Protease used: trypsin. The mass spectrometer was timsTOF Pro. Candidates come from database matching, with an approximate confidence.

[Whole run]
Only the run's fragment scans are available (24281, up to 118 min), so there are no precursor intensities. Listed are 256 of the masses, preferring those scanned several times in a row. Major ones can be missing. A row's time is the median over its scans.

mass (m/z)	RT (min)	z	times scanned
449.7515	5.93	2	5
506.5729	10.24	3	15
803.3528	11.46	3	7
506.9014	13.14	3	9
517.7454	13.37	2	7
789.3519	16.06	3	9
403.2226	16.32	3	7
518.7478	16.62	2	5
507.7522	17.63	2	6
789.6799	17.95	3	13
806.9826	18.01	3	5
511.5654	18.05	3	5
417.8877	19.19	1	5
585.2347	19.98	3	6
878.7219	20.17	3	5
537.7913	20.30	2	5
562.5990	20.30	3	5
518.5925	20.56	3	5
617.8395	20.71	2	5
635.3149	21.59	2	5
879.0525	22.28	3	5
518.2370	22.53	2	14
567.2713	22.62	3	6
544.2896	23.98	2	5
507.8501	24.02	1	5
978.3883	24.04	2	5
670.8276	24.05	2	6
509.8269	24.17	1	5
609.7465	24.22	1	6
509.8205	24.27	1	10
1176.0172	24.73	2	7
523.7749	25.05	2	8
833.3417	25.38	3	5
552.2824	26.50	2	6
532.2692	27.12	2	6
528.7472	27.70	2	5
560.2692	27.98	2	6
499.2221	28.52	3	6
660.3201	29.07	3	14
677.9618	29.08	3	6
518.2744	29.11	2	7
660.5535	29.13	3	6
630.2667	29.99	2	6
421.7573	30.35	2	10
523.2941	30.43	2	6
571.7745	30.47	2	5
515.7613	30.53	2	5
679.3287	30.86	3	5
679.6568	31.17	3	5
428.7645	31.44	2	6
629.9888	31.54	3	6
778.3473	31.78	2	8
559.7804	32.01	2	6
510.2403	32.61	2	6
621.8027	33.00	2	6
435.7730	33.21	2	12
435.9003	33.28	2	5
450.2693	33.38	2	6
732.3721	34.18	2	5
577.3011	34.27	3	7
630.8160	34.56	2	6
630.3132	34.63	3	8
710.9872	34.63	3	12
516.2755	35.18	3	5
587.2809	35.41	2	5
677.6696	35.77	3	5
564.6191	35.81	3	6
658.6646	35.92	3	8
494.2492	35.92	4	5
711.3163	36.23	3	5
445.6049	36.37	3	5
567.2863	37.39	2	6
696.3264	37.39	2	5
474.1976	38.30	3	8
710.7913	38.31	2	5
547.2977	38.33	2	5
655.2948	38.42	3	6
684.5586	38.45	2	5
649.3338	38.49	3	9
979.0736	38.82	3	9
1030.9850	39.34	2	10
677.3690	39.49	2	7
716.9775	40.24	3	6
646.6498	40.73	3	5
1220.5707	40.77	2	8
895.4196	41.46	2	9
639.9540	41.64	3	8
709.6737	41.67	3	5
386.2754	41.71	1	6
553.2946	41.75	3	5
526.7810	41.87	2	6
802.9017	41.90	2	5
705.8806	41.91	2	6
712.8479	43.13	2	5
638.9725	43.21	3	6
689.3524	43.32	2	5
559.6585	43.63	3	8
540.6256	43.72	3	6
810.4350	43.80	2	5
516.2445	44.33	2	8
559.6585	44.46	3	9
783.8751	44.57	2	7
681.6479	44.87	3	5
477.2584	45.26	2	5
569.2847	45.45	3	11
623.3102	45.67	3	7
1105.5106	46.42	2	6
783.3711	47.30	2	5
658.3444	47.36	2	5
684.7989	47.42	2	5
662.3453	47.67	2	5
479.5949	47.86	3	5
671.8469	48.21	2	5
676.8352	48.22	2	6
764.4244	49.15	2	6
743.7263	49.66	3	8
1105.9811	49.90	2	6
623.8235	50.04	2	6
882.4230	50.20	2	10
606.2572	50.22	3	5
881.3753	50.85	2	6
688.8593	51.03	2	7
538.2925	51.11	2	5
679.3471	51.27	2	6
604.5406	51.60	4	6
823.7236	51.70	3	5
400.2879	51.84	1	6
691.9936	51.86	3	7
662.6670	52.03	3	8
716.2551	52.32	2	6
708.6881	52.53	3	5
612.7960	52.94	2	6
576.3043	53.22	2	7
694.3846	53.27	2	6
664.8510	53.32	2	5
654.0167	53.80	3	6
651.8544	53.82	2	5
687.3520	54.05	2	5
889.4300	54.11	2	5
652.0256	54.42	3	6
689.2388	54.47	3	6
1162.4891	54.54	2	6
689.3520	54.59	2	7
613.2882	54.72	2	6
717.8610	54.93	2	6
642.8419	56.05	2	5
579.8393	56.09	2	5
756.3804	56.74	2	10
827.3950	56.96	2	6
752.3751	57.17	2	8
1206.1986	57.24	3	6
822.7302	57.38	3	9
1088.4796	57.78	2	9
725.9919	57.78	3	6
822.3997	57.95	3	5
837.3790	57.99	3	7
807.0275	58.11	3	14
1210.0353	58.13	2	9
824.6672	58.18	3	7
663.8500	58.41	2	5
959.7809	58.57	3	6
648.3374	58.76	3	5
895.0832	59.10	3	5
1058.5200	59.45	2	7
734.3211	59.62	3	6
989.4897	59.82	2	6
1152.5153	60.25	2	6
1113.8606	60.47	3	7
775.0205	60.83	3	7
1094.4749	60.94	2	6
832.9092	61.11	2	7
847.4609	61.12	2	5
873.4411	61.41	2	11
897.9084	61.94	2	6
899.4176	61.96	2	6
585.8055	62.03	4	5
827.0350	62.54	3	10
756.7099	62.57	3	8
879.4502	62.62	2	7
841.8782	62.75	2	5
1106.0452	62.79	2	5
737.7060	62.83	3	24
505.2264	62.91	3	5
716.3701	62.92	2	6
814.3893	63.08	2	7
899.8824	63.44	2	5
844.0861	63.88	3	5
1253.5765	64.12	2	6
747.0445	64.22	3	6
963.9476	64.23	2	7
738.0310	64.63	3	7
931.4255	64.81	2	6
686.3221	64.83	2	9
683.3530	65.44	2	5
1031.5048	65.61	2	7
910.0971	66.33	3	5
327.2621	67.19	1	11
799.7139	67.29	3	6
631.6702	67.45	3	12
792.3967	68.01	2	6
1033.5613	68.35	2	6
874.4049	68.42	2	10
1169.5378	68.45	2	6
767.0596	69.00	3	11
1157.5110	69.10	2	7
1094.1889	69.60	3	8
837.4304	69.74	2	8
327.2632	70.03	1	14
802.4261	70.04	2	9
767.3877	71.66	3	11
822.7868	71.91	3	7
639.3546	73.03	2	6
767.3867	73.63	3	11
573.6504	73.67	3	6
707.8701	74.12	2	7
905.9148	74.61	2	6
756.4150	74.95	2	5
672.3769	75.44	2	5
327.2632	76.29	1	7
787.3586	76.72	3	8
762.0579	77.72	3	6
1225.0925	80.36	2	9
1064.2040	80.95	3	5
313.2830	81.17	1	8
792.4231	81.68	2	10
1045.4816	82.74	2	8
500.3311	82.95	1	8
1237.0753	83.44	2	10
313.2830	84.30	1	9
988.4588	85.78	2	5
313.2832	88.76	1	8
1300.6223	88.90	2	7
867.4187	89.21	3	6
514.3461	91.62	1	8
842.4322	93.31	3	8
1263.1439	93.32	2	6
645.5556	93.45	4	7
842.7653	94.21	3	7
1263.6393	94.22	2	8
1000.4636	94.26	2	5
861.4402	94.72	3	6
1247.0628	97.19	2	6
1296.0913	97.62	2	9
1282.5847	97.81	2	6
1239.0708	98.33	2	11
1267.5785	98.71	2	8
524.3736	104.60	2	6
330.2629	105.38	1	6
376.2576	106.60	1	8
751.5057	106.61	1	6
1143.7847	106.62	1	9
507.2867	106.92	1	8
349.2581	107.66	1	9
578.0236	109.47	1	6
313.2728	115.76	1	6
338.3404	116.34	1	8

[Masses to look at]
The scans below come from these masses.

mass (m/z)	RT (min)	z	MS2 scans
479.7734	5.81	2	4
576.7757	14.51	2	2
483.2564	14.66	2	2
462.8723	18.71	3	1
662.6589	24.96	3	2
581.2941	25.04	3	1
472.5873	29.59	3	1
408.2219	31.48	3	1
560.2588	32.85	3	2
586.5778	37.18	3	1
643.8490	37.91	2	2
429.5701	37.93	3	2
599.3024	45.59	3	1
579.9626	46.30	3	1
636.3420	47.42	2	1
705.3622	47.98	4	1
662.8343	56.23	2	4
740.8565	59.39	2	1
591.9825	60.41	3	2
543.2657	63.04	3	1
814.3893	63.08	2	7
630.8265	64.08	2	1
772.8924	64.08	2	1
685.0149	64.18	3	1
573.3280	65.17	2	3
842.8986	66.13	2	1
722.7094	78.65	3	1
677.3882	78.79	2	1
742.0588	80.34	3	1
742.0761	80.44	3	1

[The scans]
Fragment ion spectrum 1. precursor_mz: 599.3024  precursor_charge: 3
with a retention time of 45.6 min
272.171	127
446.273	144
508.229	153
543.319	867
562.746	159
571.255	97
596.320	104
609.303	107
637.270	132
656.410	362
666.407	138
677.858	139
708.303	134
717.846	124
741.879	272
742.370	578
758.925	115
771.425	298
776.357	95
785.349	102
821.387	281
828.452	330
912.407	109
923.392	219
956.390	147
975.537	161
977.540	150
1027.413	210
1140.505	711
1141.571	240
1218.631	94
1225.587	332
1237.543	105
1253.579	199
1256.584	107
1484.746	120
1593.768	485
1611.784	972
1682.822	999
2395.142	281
Fragment matches: y5^2 272.17 | y4 446.27 | y5 543.32 | y6 656.41 | y12^2 677.86 | b14-NH3^2 717.85 | y14^2 741.88 | y7 771.43 | b8 821.39 | y8 828.45 | y9 975.54 | b11 1140.51 | a12 1225.59 | b12 1253.58 | y15-H2O 1593.77 | y15 1611.78 | y16 1682.82
Top hit: LAEGAHNQFGDLPTVAR
Assignment confidence: very high

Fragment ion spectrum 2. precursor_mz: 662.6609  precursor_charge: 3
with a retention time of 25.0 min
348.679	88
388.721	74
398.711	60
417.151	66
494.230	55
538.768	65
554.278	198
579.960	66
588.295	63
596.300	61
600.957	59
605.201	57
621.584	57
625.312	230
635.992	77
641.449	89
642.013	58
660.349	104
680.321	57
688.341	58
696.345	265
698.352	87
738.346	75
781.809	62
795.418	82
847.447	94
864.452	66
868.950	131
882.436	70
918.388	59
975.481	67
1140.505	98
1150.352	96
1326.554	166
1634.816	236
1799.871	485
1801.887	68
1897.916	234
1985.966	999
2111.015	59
Fragment matches: y6^2 348.68 | y4 554.28 | y5 625.31 | y6 696.35 | y7 795.42 | b9 975.48 | y15-CH4SO 1634.82 | y16 1799.87 | precursor 1985.97
Top hit: SVTAM[Oxidation]RLAEESVAANHQR
Assignment confidence: high

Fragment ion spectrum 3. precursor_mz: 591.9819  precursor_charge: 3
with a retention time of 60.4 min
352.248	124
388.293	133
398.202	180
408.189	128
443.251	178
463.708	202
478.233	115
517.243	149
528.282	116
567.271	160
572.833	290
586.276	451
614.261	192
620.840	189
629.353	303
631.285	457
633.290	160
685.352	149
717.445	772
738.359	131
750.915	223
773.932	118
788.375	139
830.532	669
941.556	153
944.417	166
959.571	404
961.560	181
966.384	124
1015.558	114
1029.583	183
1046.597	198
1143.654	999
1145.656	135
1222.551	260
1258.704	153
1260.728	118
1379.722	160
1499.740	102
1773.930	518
Fragment matches: y3 388.29 | internal ISEI 443.25 | b4 517.24 | b5-NH3 614.26 | y11-NH3^2 620.84 | y11^2 629.35 | b5 631.29 | y6 717.45 | y7 830.53 | y8-H2O 941.56 | b8 944.42 | y8 959.57 | y9-NH3 1029.58 | y9 1046.60 | y10 1143.65 | b13 1499.74 | precursor 1773.93
Top hit: M[Oxidation]QQLNPSEISEILKK
Assignment confidence: very high

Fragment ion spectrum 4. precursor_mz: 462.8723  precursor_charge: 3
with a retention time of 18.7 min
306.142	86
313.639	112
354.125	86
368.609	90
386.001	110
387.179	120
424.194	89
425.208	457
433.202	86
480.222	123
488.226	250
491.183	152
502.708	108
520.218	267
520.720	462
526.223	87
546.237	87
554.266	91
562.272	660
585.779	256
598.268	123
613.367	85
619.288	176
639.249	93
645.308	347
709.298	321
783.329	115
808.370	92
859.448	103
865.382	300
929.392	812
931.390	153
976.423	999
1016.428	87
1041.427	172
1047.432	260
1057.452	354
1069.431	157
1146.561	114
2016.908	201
Fragment matches: y3 425.21 | y8-H2O^2 520.22 | y8-NH3^2 520.72 | y4 562.27 | y9^2 585.78 | y5-CH4SO 645.31 | y5 709.30 | y6-CH4SO 808.37 | y7 929.39 | y8 1057.45
Top hit: ESIQGYM[Oxidation]HSYR
Assignment confidence: very high

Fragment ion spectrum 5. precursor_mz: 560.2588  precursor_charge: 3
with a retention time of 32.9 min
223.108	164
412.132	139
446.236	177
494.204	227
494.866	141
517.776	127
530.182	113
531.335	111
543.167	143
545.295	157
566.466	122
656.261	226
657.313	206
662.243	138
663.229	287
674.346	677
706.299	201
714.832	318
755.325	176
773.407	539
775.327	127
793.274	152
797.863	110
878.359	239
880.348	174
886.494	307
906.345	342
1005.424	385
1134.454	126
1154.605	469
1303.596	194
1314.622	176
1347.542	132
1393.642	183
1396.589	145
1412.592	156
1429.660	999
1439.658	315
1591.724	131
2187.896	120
Fragment matches: a2 223.11 | y4 446.24 | b8-H2O^2 494.20 | y5 545.30 | y6-NH3 657.31 | b5 662.24 | y6 674.35 | y12^2 714.83 | y7 773.41 | b6 793.27 | a7 878.36 | y8 886.49 | b7 906.35 | b8 1005.42 | b9 1134.45 | y10 1154.61 | y11 1314.62 | y13 1591.72
Top hit: SYNC[Carbamidomethyl]HMLVEVNQGK
Assignment confidence: very high

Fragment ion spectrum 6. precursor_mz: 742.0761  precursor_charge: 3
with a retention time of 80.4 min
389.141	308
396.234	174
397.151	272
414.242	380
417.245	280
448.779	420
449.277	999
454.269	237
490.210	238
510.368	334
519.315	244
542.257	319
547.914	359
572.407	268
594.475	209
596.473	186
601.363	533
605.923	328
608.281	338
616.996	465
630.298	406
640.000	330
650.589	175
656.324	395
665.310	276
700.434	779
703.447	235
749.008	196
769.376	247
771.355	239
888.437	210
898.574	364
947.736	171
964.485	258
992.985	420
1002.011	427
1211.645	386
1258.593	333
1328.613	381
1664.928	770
Fragment matches: y3 417.25 | y8^2 448.78 | b5-H2O 542.26 | y5 601.36 | y6 700.43 | y11 1211.65 | y15 1664.93
Top hit: ELGLM[Oxidation]PEKVDEAPVVALIER
Assignment confidence: high

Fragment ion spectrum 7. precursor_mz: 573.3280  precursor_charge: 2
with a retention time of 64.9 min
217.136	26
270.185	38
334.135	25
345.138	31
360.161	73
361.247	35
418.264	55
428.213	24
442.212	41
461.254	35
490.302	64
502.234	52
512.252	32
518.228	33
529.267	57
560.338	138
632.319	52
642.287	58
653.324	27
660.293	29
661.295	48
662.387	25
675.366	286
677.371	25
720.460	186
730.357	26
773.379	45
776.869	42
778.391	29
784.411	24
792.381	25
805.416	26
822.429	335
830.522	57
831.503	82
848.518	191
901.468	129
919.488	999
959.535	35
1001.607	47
Fragment matches: y3 361.25 | y4 418.26 | y6 560.34 | y7 675.37 | y8-NH3 805.42 | y8 822.43 | y9-H2O 901.47 | y9 919.49
Top hit: LLPFDAAGTLK
Assignment confidence: very high

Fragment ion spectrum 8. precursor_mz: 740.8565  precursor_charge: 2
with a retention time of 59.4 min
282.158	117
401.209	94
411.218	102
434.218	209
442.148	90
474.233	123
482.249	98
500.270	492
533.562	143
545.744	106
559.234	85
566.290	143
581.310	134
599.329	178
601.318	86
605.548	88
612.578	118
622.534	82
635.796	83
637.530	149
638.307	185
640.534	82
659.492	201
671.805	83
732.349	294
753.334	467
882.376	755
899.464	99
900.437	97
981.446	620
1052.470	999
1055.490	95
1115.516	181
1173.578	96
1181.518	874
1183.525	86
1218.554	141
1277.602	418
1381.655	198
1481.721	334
Fragment matches: b4-H2O 411.22 | y4 434.22 | b5-H2O 482.25 | b5 500.27 | b6 599.33 | y6 638.31 | precursor-NH3^2 732.35 | y7 753.33 | y8 882.38 | b9 900.44 | y9 981.45 | y10 1052.47 | y11 1181.52 | y12-NH3 1277.60 | y13 1381.66
Top hit: VSLEAVEDGFGETK
Assignment confidence: very high

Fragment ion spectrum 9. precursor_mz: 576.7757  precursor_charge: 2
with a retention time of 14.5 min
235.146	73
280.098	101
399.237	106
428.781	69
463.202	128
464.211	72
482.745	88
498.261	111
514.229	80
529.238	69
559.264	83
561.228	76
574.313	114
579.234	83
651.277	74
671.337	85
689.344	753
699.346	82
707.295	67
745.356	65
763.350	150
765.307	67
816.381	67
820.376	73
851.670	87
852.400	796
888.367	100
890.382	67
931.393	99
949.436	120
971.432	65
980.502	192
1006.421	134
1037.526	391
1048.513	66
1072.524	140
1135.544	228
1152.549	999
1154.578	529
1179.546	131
Fragment matches: b4 464.21 | b5-H2O 561.23 | y6 574.31 | b5 579.23 | y7-H2O 671.34 | y7 689.34 | b7-H2O 745.36 | b7 763.35 | b8 820.38 | y8 852.40 | b9-H2O 931.39 | b9 949.44 | y9 980.50 | b10 1006.42 | y10 1037.53 | precursor 1152.55
Top hit: DGKYDLAGEGK
Assignment confidence: very high

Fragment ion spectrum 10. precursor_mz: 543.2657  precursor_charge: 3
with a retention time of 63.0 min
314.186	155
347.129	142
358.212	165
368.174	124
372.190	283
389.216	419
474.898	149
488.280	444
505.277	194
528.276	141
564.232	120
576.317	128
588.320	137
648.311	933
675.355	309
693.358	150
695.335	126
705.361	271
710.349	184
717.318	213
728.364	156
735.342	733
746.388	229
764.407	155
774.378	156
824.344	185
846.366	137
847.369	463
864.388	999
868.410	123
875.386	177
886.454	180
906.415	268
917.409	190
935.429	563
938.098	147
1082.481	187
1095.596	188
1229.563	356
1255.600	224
Fragment matches: internal PLF 358.21 | y7^2 368.17 | y4-NH3 372.19 | y4 389.22 | y5 488.28 | internal PLFF 505.28 | b5-H2O 528.28 | internal PLFFA 576.32 | y6 648.31 | b6-H2O 675.36 | b6 693.36 | internal PLFFAE 705.36 | y7 735.34 | b7-H2O 746.39 | b7 764.41 | y8-H2O 846.37 | y8-NH3 847.37 | y8 864.39 | y9-H2O 917.41 | y9 935.43 | y10 1082.48 | y11 1229.56
Top hit: TSPLFFAESC[Carbamidomethyl]VGQGK
Assignment confidence: very high

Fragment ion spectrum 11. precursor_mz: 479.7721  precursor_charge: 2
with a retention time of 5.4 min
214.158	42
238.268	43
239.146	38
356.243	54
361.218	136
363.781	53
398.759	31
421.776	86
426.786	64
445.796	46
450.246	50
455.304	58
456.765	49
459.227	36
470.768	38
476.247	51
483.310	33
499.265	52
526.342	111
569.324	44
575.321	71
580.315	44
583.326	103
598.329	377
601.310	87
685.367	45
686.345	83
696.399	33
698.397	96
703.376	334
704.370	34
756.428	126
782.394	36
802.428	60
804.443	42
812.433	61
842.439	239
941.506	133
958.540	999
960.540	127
Fragment matches: b2-NH3 239.15 | y3 361.22 | y4-NH3 459.23 | precursor-H2O^2 470.77 | y4 476.25 | b5 483.31 | y5 575.32 | b6-H2O 580.32 | b6 598.33 | y7-H2O 685.37 | y7-NH3 686.35 | y7 703.38 | y8-NH3 842.44 | precursor 958.54
Top hit: VRGAVDVSR
Assignment confidence: very high

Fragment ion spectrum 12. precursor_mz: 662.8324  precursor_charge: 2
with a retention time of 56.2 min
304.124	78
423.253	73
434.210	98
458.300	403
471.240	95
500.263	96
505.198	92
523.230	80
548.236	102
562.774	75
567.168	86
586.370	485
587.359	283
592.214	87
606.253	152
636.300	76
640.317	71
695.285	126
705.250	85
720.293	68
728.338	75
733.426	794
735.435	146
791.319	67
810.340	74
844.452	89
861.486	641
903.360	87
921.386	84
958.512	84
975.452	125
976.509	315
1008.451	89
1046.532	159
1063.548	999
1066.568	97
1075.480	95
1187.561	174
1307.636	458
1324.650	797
Fragment matches: y4 458.30 | y5 586.37 | y6 733.43 | y7-NH3 844.45 | y7 861.49 | b8-NH3 921.39 | y8-H2O 958.51 | y8 976.51 | y9-NH3 1046.53 | y9 1063.55 | precursor 1324.65
Top hit: FNSDQFQAVLR
Assignment confidence: very high

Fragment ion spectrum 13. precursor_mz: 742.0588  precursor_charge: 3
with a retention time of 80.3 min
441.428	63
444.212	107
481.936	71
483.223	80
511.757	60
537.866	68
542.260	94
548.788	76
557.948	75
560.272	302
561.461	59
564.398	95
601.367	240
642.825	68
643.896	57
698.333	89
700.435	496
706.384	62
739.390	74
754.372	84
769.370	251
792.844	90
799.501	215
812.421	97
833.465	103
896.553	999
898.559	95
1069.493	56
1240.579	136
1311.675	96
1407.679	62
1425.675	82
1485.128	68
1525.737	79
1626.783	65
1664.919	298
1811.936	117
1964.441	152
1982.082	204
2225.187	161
Same precursor as scan 6 and at about the same time. Recurring here: that scan's y5, y6 and y15.
Fragment matches: b5-H2O 542.26 | b5 560.27 | y5 601.37 | internal PEKVDE 698.33 | y6 700.44 | b14-NH3^2 754.37 | y7 799.50 | b15^2 812.42 | y8 896.55 | b11-NH3 1240.58 | b13-H2O 1407.68 | b13 1425.68 | y15 1664.92 | y16 1811.94 | y18 1982.08
Top hit: ELGLM[Oxidation]PEKVDEAPVVALIER
Assignment confidence: high

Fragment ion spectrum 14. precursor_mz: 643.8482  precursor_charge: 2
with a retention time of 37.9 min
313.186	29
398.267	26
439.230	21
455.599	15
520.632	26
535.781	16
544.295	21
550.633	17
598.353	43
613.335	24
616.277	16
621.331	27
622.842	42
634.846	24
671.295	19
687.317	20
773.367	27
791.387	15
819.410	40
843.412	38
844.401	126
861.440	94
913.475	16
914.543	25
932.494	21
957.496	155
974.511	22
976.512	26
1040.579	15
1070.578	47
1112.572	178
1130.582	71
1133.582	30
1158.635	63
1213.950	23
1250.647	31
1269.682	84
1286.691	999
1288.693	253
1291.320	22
Fragment matches: b4 313.19 | y9-NH3^2 535.78 | y9^2 544.30 | y5-NH3 613.34 | precursor-H2O^2 634.85 | y6-NH3 773.37 | y7-H2O 843.41 | y7-NH3 844.40 | y7 861.44 | y8-NH3 957.50 | y8 974.51 | y9-NH3 1070.58 | b11 1112.57 | y10 1158.64 | precursor 1286.69
Top hit: GAALIAC[Carbamidomethyl]LRADR
Assignment confidence: high

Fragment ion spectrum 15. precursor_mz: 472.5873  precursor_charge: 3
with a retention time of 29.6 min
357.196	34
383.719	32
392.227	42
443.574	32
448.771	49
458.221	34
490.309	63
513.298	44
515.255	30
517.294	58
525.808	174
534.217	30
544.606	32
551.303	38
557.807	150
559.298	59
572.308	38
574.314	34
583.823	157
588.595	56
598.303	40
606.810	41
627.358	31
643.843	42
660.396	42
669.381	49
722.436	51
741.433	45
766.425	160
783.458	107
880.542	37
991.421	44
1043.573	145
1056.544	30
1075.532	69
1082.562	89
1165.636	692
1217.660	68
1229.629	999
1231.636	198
Fragment matches: y7-NH3^2 383.72 | y7^2 392.23 | y12^3 443.57 | y8^2 448.77 | y10^2 557.81 | y11-NH3^2 606.81 | y6-NH3 669.38 | y7-NH3 766.43 | y7 783.46 | b10 1056.54 | y11 1229.63
Top hit: SVDSMIPIGRGQR
Assignment confidence: high

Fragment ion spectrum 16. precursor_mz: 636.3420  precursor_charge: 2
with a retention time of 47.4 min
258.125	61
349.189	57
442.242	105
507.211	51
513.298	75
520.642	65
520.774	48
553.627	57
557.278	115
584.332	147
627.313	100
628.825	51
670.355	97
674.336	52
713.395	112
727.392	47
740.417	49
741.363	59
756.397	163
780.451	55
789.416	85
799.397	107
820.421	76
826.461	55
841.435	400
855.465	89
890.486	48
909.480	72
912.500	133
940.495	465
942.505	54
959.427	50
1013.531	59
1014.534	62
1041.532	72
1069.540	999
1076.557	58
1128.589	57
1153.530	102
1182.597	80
Fragment matches: none made
Top hit: not identified

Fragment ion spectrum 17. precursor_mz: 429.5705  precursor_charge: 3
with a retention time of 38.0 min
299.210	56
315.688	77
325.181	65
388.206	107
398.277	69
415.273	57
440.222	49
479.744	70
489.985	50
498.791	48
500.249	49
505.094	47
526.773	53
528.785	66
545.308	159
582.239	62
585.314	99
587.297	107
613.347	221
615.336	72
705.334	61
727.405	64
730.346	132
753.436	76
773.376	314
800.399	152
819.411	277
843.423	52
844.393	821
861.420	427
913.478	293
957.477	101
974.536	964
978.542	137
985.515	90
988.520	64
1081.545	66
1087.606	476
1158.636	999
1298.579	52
Fragment matches: y5^2 315.69 | y4-NH3 500.25 | y5-NH3 613.35 | y11^2 615.34 | y6-NH3 773.38 | y7-H2O 843.42 | y7-NH3 844.39 | y7 861.42 | y8-NH3 957.48 | y8 974.54 | y9 1087.61 | y10 1158.64
Top hit: GAALIAC[Carbamidomethyl]LRADR
Assignment confidence: very high

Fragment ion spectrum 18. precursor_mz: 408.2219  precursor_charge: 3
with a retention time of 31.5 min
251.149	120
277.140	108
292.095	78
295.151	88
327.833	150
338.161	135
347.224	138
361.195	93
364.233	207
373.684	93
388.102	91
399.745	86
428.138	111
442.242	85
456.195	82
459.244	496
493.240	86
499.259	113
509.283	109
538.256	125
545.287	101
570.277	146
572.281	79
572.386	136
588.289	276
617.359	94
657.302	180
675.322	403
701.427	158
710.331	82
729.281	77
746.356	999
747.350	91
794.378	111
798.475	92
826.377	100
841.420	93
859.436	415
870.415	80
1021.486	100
Fragment matches: internal LH 251.15 | y2-NH3 295.15 | y5^2 338.16 | b3 364.23 | y6^2 373.68 | y3 459.24 | y4-H2O 570.28 | y4 588.29 | y5-H2O 657.30 | y5 675.32 | y6 746.36 | y7-H2O 841.42 | y7 859.44
Top hit: LLHIASEFHR
Assignment confidence: very high

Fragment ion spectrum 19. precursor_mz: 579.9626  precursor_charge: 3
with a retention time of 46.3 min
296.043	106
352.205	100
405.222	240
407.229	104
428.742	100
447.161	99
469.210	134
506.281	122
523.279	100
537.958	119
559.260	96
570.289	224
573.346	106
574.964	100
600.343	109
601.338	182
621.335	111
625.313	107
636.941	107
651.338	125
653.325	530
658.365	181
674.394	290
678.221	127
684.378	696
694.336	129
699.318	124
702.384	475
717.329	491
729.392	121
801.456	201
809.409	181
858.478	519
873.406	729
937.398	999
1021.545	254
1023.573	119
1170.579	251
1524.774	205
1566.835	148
Fragment matches: b3 405.22 | y3 407.23 | y7^2 469.21 | y4 570.29 | a5 573.35 | b5 601.34 | y5-CH4SO 653.33 | a6 674.39 | b6-H2O 684.38 | b6 702.38 | y5 717.33 | b7 801.46 | b8 858.48 | y7-CH4SO 873.41 | y7 937.40 | b9 1021.55
Top hit: FTRPVTVGYM[Oxidation]YM[Oxidation]LK
Assignment confidence: very high

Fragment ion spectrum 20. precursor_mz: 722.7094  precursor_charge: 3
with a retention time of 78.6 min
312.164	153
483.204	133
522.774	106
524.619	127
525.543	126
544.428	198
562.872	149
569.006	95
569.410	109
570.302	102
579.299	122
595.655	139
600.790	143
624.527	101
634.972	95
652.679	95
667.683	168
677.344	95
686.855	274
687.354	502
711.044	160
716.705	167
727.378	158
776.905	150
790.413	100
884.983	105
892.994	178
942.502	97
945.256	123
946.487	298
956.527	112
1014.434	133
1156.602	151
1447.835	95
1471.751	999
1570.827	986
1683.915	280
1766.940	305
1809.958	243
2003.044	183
Fragment matches: y4 483.20 | b11-NH3^2 570.30 | y6-H2O 677.34 | b13^2 686.86 | precursor-H2O^3 716.71 | b14-H2O^2 727.38 | b15-H2O^2 776.91 | b17^2 892.99 | b9 946.49 | b11 1156.60 | b14 1471.75 | b15 1570.83 | b16 1683.92 | b17-H2O 1766.94
Top hit: EAHPRGGQLPLTDVVITDTF
Assignment confidence: high

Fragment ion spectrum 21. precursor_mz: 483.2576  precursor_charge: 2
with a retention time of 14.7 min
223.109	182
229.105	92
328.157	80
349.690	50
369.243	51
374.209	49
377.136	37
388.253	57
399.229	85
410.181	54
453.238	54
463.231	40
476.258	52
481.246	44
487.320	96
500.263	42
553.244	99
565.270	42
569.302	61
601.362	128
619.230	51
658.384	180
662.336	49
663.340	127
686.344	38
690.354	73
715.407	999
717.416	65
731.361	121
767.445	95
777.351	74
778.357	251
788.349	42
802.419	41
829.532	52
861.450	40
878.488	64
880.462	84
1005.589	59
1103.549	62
Fragment matches: a2 223.11 | internal GGNV 328.16 | y8-NH3^2 349.69 | y4 388.25 | y5 487.32 | y6 601.36 | y7 658.38 | y8 715.41 | y9-NH3 861.45
Top hit: SYGGNVVAAK
Assignment confidence: very high

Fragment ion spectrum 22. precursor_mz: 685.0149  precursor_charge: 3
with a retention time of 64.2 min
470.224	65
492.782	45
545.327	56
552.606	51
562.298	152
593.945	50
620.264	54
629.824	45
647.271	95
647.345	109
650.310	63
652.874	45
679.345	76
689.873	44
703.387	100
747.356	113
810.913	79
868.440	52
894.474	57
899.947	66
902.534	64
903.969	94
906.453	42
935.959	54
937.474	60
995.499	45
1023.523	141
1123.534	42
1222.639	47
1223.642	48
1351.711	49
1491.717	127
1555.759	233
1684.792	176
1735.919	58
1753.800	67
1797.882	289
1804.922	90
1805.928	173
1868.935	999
Fragment matches: y5 545.33 | y10^2 562.30 | y12^2 647.35 | precursor-NH3^3 679.35 | y7 703.39 | y9 995.50 | y11 1222.64 | y11 iso1 1223.64 | b14-NH3 1491.72 | y14 1555.76 | y15 1684.79 | y16 1797.88 | y17-CH4SO 1804.92 | y17-CH4SO iso1 1805.93 | y17 1868.94
Top hit: AIALEDM[Oxidation]AVKYETGALDVK
Assignment confidence: very high

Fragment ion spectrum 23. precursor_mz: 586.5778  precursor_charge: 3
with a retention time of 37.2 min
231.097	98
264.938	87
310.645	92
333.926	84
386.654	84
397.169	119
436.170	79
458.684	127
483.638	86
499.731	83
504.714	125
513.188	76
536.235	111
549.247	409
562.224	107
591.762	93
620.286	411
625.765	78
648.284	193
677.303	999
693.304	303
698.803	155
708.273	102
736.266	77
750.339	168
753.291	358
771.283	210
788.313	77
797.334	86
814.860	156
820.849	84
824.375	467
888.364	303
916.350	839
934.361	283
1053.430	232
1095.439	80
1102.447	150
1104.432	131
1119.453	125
Fragment matches: a2 231.10 | y6^2 310.65 | b7-H2O^2 458.68 | y5 549.25 | y6 620.29 | y7 677.30 | y12^2 693.30 | b6-H2O 753.29 | y8 824.38 | b7-H2O 916.35 | b7 934.36
Top hit: EENFHNYFGASDAEK
Assignment confidence: very high

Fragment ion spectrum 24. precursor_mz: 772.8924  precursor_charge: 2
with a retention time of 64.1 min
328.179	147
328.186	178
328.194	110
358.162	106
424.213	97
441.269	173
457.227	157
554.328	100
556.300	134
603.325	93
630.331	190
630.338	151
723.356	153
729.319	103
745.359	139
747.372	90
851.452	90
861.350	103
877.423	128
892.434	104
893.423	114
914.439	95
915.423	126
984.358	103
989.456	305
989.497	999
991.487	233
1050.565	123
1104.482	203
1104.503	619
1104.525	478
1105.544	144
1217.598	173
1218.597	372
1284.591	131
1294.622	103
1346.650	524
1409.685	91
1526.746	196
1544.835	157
Fragment matches: b3 328.19 | internal EID 358.16 | b4 441.27 | internal VEID 457.23 | b5 556.30 | y6 630.34 | y13^2 723.36 | y7 745.36 | y8 892.43 | y9 989.50 | y10 1104.53 | y11 1217.60 | y12 1346.65
Top hit: VVEIDPFDPTSTPK
Assignment confidence: very high

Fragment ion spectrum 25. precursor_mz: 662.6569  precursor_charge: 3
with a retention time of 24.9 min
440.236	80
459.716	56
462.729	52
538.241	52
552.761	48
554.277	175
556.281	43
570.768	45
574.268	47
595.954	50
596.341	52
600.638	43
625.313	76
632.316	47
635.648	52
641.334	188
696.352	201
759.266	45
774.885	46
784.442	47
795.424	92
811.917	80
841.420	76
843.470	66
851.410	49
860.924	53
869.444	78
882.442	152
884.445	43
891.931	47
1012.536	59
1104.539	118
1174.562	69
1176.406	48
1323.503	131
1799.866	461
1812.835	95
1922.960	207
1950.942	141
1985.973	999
Same precursor as scan 2 and at about the same time. Recurring here: that scan's y4, y5, y6, y7 and y16.
Fragment matches: y3 440.24 | b10^2 552.76 | y4 554.28 | y10^2 570.77 | y5 625.31 | precursor-CH4SO^3 641.33 | y6 696.35 | y7 795.42 | y15-NH3^2 841.42 | y8 882.44 | y16-NH3^2 891.93 | b10 1104.54 | b11-NH3 1174.56 | y16 1799.87 | precursor 1985.97
Top hit: SVTAM[Oxidation]RLAEESVAANHQR
Assignment confidence: high

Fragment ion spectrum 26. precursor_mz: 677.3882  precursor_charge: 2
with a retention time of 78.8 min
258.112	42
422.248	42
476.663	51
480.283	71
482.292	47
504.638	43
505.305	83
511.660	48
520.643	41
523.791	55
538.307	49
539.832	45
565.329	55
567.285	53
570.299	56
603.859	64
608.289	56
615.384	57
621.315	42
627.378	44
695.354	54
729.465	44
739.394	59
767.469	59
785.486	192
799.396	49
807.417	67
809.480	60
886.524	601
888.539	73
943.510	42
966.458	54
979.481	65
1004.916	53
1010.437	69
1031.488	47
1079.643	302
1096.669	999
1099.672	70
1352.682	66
Fragment matches: b2 258.11 | y10-H2O^2 539.83 | y11-H2O^2 603.86 | y5 615.38 | b7 739.39 | y7-H2O 767.47 | y7 785.49 | y8 886.52 | y10-NH3 1079.64 | y10 1096.67
Top hit: EQPLTGLVLDLR
Assignment confidence: high

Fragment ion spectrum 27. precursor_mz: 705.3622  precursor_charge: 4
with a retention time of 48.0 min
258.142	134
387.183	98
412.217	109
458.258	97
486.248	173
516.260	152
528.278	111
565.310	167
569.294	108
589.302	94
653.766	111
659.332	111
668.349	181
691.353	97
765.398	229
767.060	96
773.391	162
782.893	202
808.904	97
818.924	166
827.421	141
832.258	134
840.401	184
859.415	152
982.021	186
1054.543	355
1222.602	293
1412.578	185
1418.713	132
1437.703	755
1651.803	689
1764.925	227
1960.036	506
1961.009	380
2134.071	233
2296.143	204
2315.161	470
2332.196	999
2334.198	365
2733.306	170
Fragment matches: b3 258.14 | internal TIN[Deamidated]G 387.18 | a5 458.26 | b5 486.25 | y5 565.31 | y12-H2O^2 659.33 | y12^2 668.35 | y14^2 782.89 | b9-H2O 840.40 | b11 1054.54 | y11 1222.60 | y13-H2O 1418.71 | y15 1651.80 | y16 1764.93 | y18 1961.01 | y22-H2O 2315.16 | b23-NH3 2334.20
Top hit: SVAVEPTSSPVISQTIN[Deamidated]GEEVKPSPHK
Assignment confidence: moderate

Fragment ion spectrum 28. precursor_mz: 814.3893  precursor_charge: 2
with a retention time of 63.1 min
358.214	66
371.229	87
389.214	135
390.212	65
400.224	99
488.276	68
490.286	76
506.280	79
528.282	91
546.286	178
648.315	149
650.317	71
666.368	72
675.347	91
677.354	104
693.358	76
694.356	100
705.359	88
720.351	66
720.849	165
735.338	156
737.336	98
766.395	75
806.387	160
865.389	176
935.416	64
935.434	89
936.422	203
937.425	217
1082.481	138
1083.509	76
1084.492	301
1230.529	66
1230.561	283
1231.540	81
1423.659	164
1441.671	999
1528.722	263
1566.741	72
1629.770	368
Same neutral mass as scan 10, at another charge and at about the same time. Shared peaks include scan 10's b6, y4, y5, y6, y7, y9 and y10.
Fragment matches: internal PLF 358.21 | y4 389.21 | y5 488.28 | b5-H2O 528.28 | b5 546.29 | y6 648.32 | b6-H2O 675.35 | b6 693.36 | internal PLFFAE 705.36 | y13^2 720.35 | y7 735.34 | y9 935.43 | y10 1082.48
Top hit: TSPLFFAESC[Carbamidomethyl]VGQGK
Assignment confidence: very high

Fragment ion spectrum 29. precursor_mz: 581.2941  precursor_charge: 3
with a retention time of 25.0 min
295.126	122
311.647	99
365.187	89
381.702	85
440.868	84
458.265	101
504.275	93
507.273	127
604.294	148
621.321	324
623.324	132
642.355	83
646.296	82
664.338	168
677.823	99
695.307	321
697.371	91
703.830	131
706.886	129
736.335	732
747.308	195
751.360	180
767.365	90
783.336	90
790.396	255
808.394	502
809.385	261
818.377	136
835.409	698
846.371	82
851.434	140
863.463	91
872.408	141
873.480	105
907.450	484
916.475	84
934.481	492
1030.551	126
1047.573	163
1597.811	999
Fragment matches: y5 507.27 | y6-NH3 604.29 | y6 621.32 | y12^2 642.36 | b7 695.31 | y13-H2O^2 697.37 | y7 736.34 | b8-H2O 790.40 | b8 808.39 | y8-NH3 818.38 | y8 835.41 | b9 907.45 | y9-H2O 916.48 | y9 934.48 | y10-NH3 1030.55 | y10 1047.57 | y15 1597.81
Top hit: GSGEQHVLVVDNATSTK
Assignment confidence: very high

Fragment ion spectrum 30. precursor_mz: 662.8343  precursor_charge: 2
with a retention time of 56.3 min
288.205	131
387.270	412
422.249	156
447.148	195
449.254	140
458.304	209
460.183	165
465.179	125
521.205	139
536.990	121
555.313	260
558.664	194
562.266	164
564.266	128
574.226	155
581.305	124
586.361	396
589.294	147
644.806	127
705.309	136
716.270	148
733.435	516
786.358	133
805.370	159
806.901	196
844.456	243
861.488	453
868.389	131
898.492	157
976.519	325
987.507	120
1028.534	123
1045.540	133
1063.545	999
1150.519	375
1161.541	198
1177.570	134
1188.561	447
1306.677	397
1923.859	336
The same precursor as scan 12 and at about the same time. Shared peaks include scan 12's y4, y5, y6, y7, y8 and y9.
Fragment matches: y2 288.21 | y3 387.27 | b4-NH3 447.15 | y4 458.30 | b5-H2O 574.23 | y5 586.36 | y10^2 589.29 | y6 733.44 | y7-NH3 844.46 | y7 861.49 | y8 976.52 | y9-H2O 1045.54 | y9 1063.55 | y10 1177.57
Top hit: FNSDQFQAVLR
Assignment confidence: very high

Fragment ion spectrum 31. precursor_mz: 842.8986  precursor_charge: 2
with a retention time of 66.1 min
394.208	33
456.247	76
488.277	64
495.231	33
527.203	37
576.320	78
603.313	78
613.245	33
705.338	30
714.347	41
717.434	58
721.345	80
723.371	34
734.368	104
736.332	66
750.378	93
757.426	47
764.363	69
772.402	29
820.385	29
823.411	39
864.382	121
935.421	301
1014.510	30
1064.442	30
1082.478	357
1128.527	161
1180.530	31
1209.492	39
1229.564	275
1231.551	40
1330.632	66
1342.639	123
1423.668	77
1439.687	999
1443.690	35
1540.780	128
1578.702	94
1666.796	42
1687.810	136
Relative to scan 10, the neutral mass is about 57.01 Da heavier. Shared peaks include scan 10's y5, y8, y9, y10 and y11. Moved by the same mass: that scan's b6 to 750.38.
Fragment matches: b4 456.25 | y5 488.28 | b5 603.31 | b6 750.38 | y8 864.38 | y9 935.42 | y10 1082.48 | y11 1229.56 | y12 1342.64 | y13 1439.69
Top hit: [Carbamidomethyl]-TSPLFFAESC[Carbamidomethyl]VGQGK
Assignment confidence: moderate

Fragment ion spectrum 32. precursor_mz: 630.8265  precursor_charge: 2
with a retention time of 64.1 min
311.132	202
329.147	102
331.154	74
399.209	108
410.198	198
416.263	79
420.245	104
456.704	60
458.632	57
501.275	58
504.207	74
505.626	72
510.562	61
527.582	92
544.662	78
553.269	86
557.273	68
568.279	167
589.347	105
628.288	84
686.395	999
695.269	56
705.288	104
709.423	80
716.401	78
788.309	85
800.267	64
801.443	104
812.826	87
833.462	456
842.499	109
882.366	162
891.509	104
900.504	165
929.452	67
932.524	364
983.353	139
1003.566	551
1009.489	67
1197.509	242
Fragment matches: b3-H2O 311.13 | b3 329.15 | b4-H2O 410.20 | y4-NH3 501.28 | b5-H2O 557.27 | y5 589.35 | y6 686.40 | y7 833.46 | y8 932.52 | y9 1003.57
Top hit: EQAVFPAPFVR
Assignment confidence: high

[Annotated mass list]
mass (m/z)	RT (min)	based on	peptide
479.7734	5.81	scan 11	VRGAVDVSR
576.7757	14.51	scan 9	DGKYDLAGEGK
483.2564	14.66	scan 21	SYGGNVVAAK
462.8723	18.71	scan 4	ESIQGYM[Oxidation]HSYR
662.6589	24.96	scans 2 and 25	SVTAM[Oxidation]RLAEESVAANHQR
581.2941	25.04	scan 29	GSGEQHVLVVDNATSTK
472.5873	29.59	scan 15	SVDSMIPIGRGQR
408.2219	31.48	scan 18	LLHIASEFHR
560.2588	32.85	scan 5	SYNC[Carbamidomethyl]HMLVEVNQGK
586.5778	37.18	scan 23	EENFHNYFGASDAEK
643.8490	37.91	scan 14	GAALIAC[Carbamidomethyl]LRADR
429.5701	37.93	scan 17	GAALIAC[Carbamidomethyl]LRADR
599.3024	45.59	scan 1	LAEGAHNQFGDLPTVAR
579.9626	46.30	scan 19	FTRPVTVGYM[Oxidation]YM[Oxidation]LK
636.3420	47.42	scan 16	not assigned
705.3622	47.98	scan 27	SVAVEPTSSPVISQTIN[Deamidated]GEEVKPSPHK (uncertain)
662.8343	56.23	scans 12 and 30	FNSDQFQAVLR
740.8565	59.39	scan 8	VSLEAVEDGFGETK
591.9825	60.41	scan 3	M[Oxidation]QQLNPSEISEILKK
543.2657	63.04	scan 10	TSPLFFAESC[Carbamidomethyl]VGQGK
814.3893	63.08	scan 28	TSPLFFAESC[Carbamidomethyl]VGQGK
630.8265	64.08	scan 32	EQAVFPAPFVR
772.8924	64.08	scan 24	VVEIDPFDPTSTPK
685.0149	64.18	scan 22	AIALEDM[Oxidation]AVKYETGALDVK
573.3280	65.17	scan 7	LLPFDAAGTLK
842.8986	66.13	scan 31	[Carbamidomethyl]-TSPLFFAESC[Carbamidomethyl]VGQGK (uncertain)
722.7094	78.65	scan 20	EAHPRGGQLPLTDVVITDTF
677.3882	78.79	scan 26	EQPLTGLVLDLR
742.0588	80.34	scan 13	ELGLM[Oxidation]PEKVDEAPVVALIER
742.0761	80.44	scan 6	ELGLM[Oxidation]PEKVDEAPVVALIER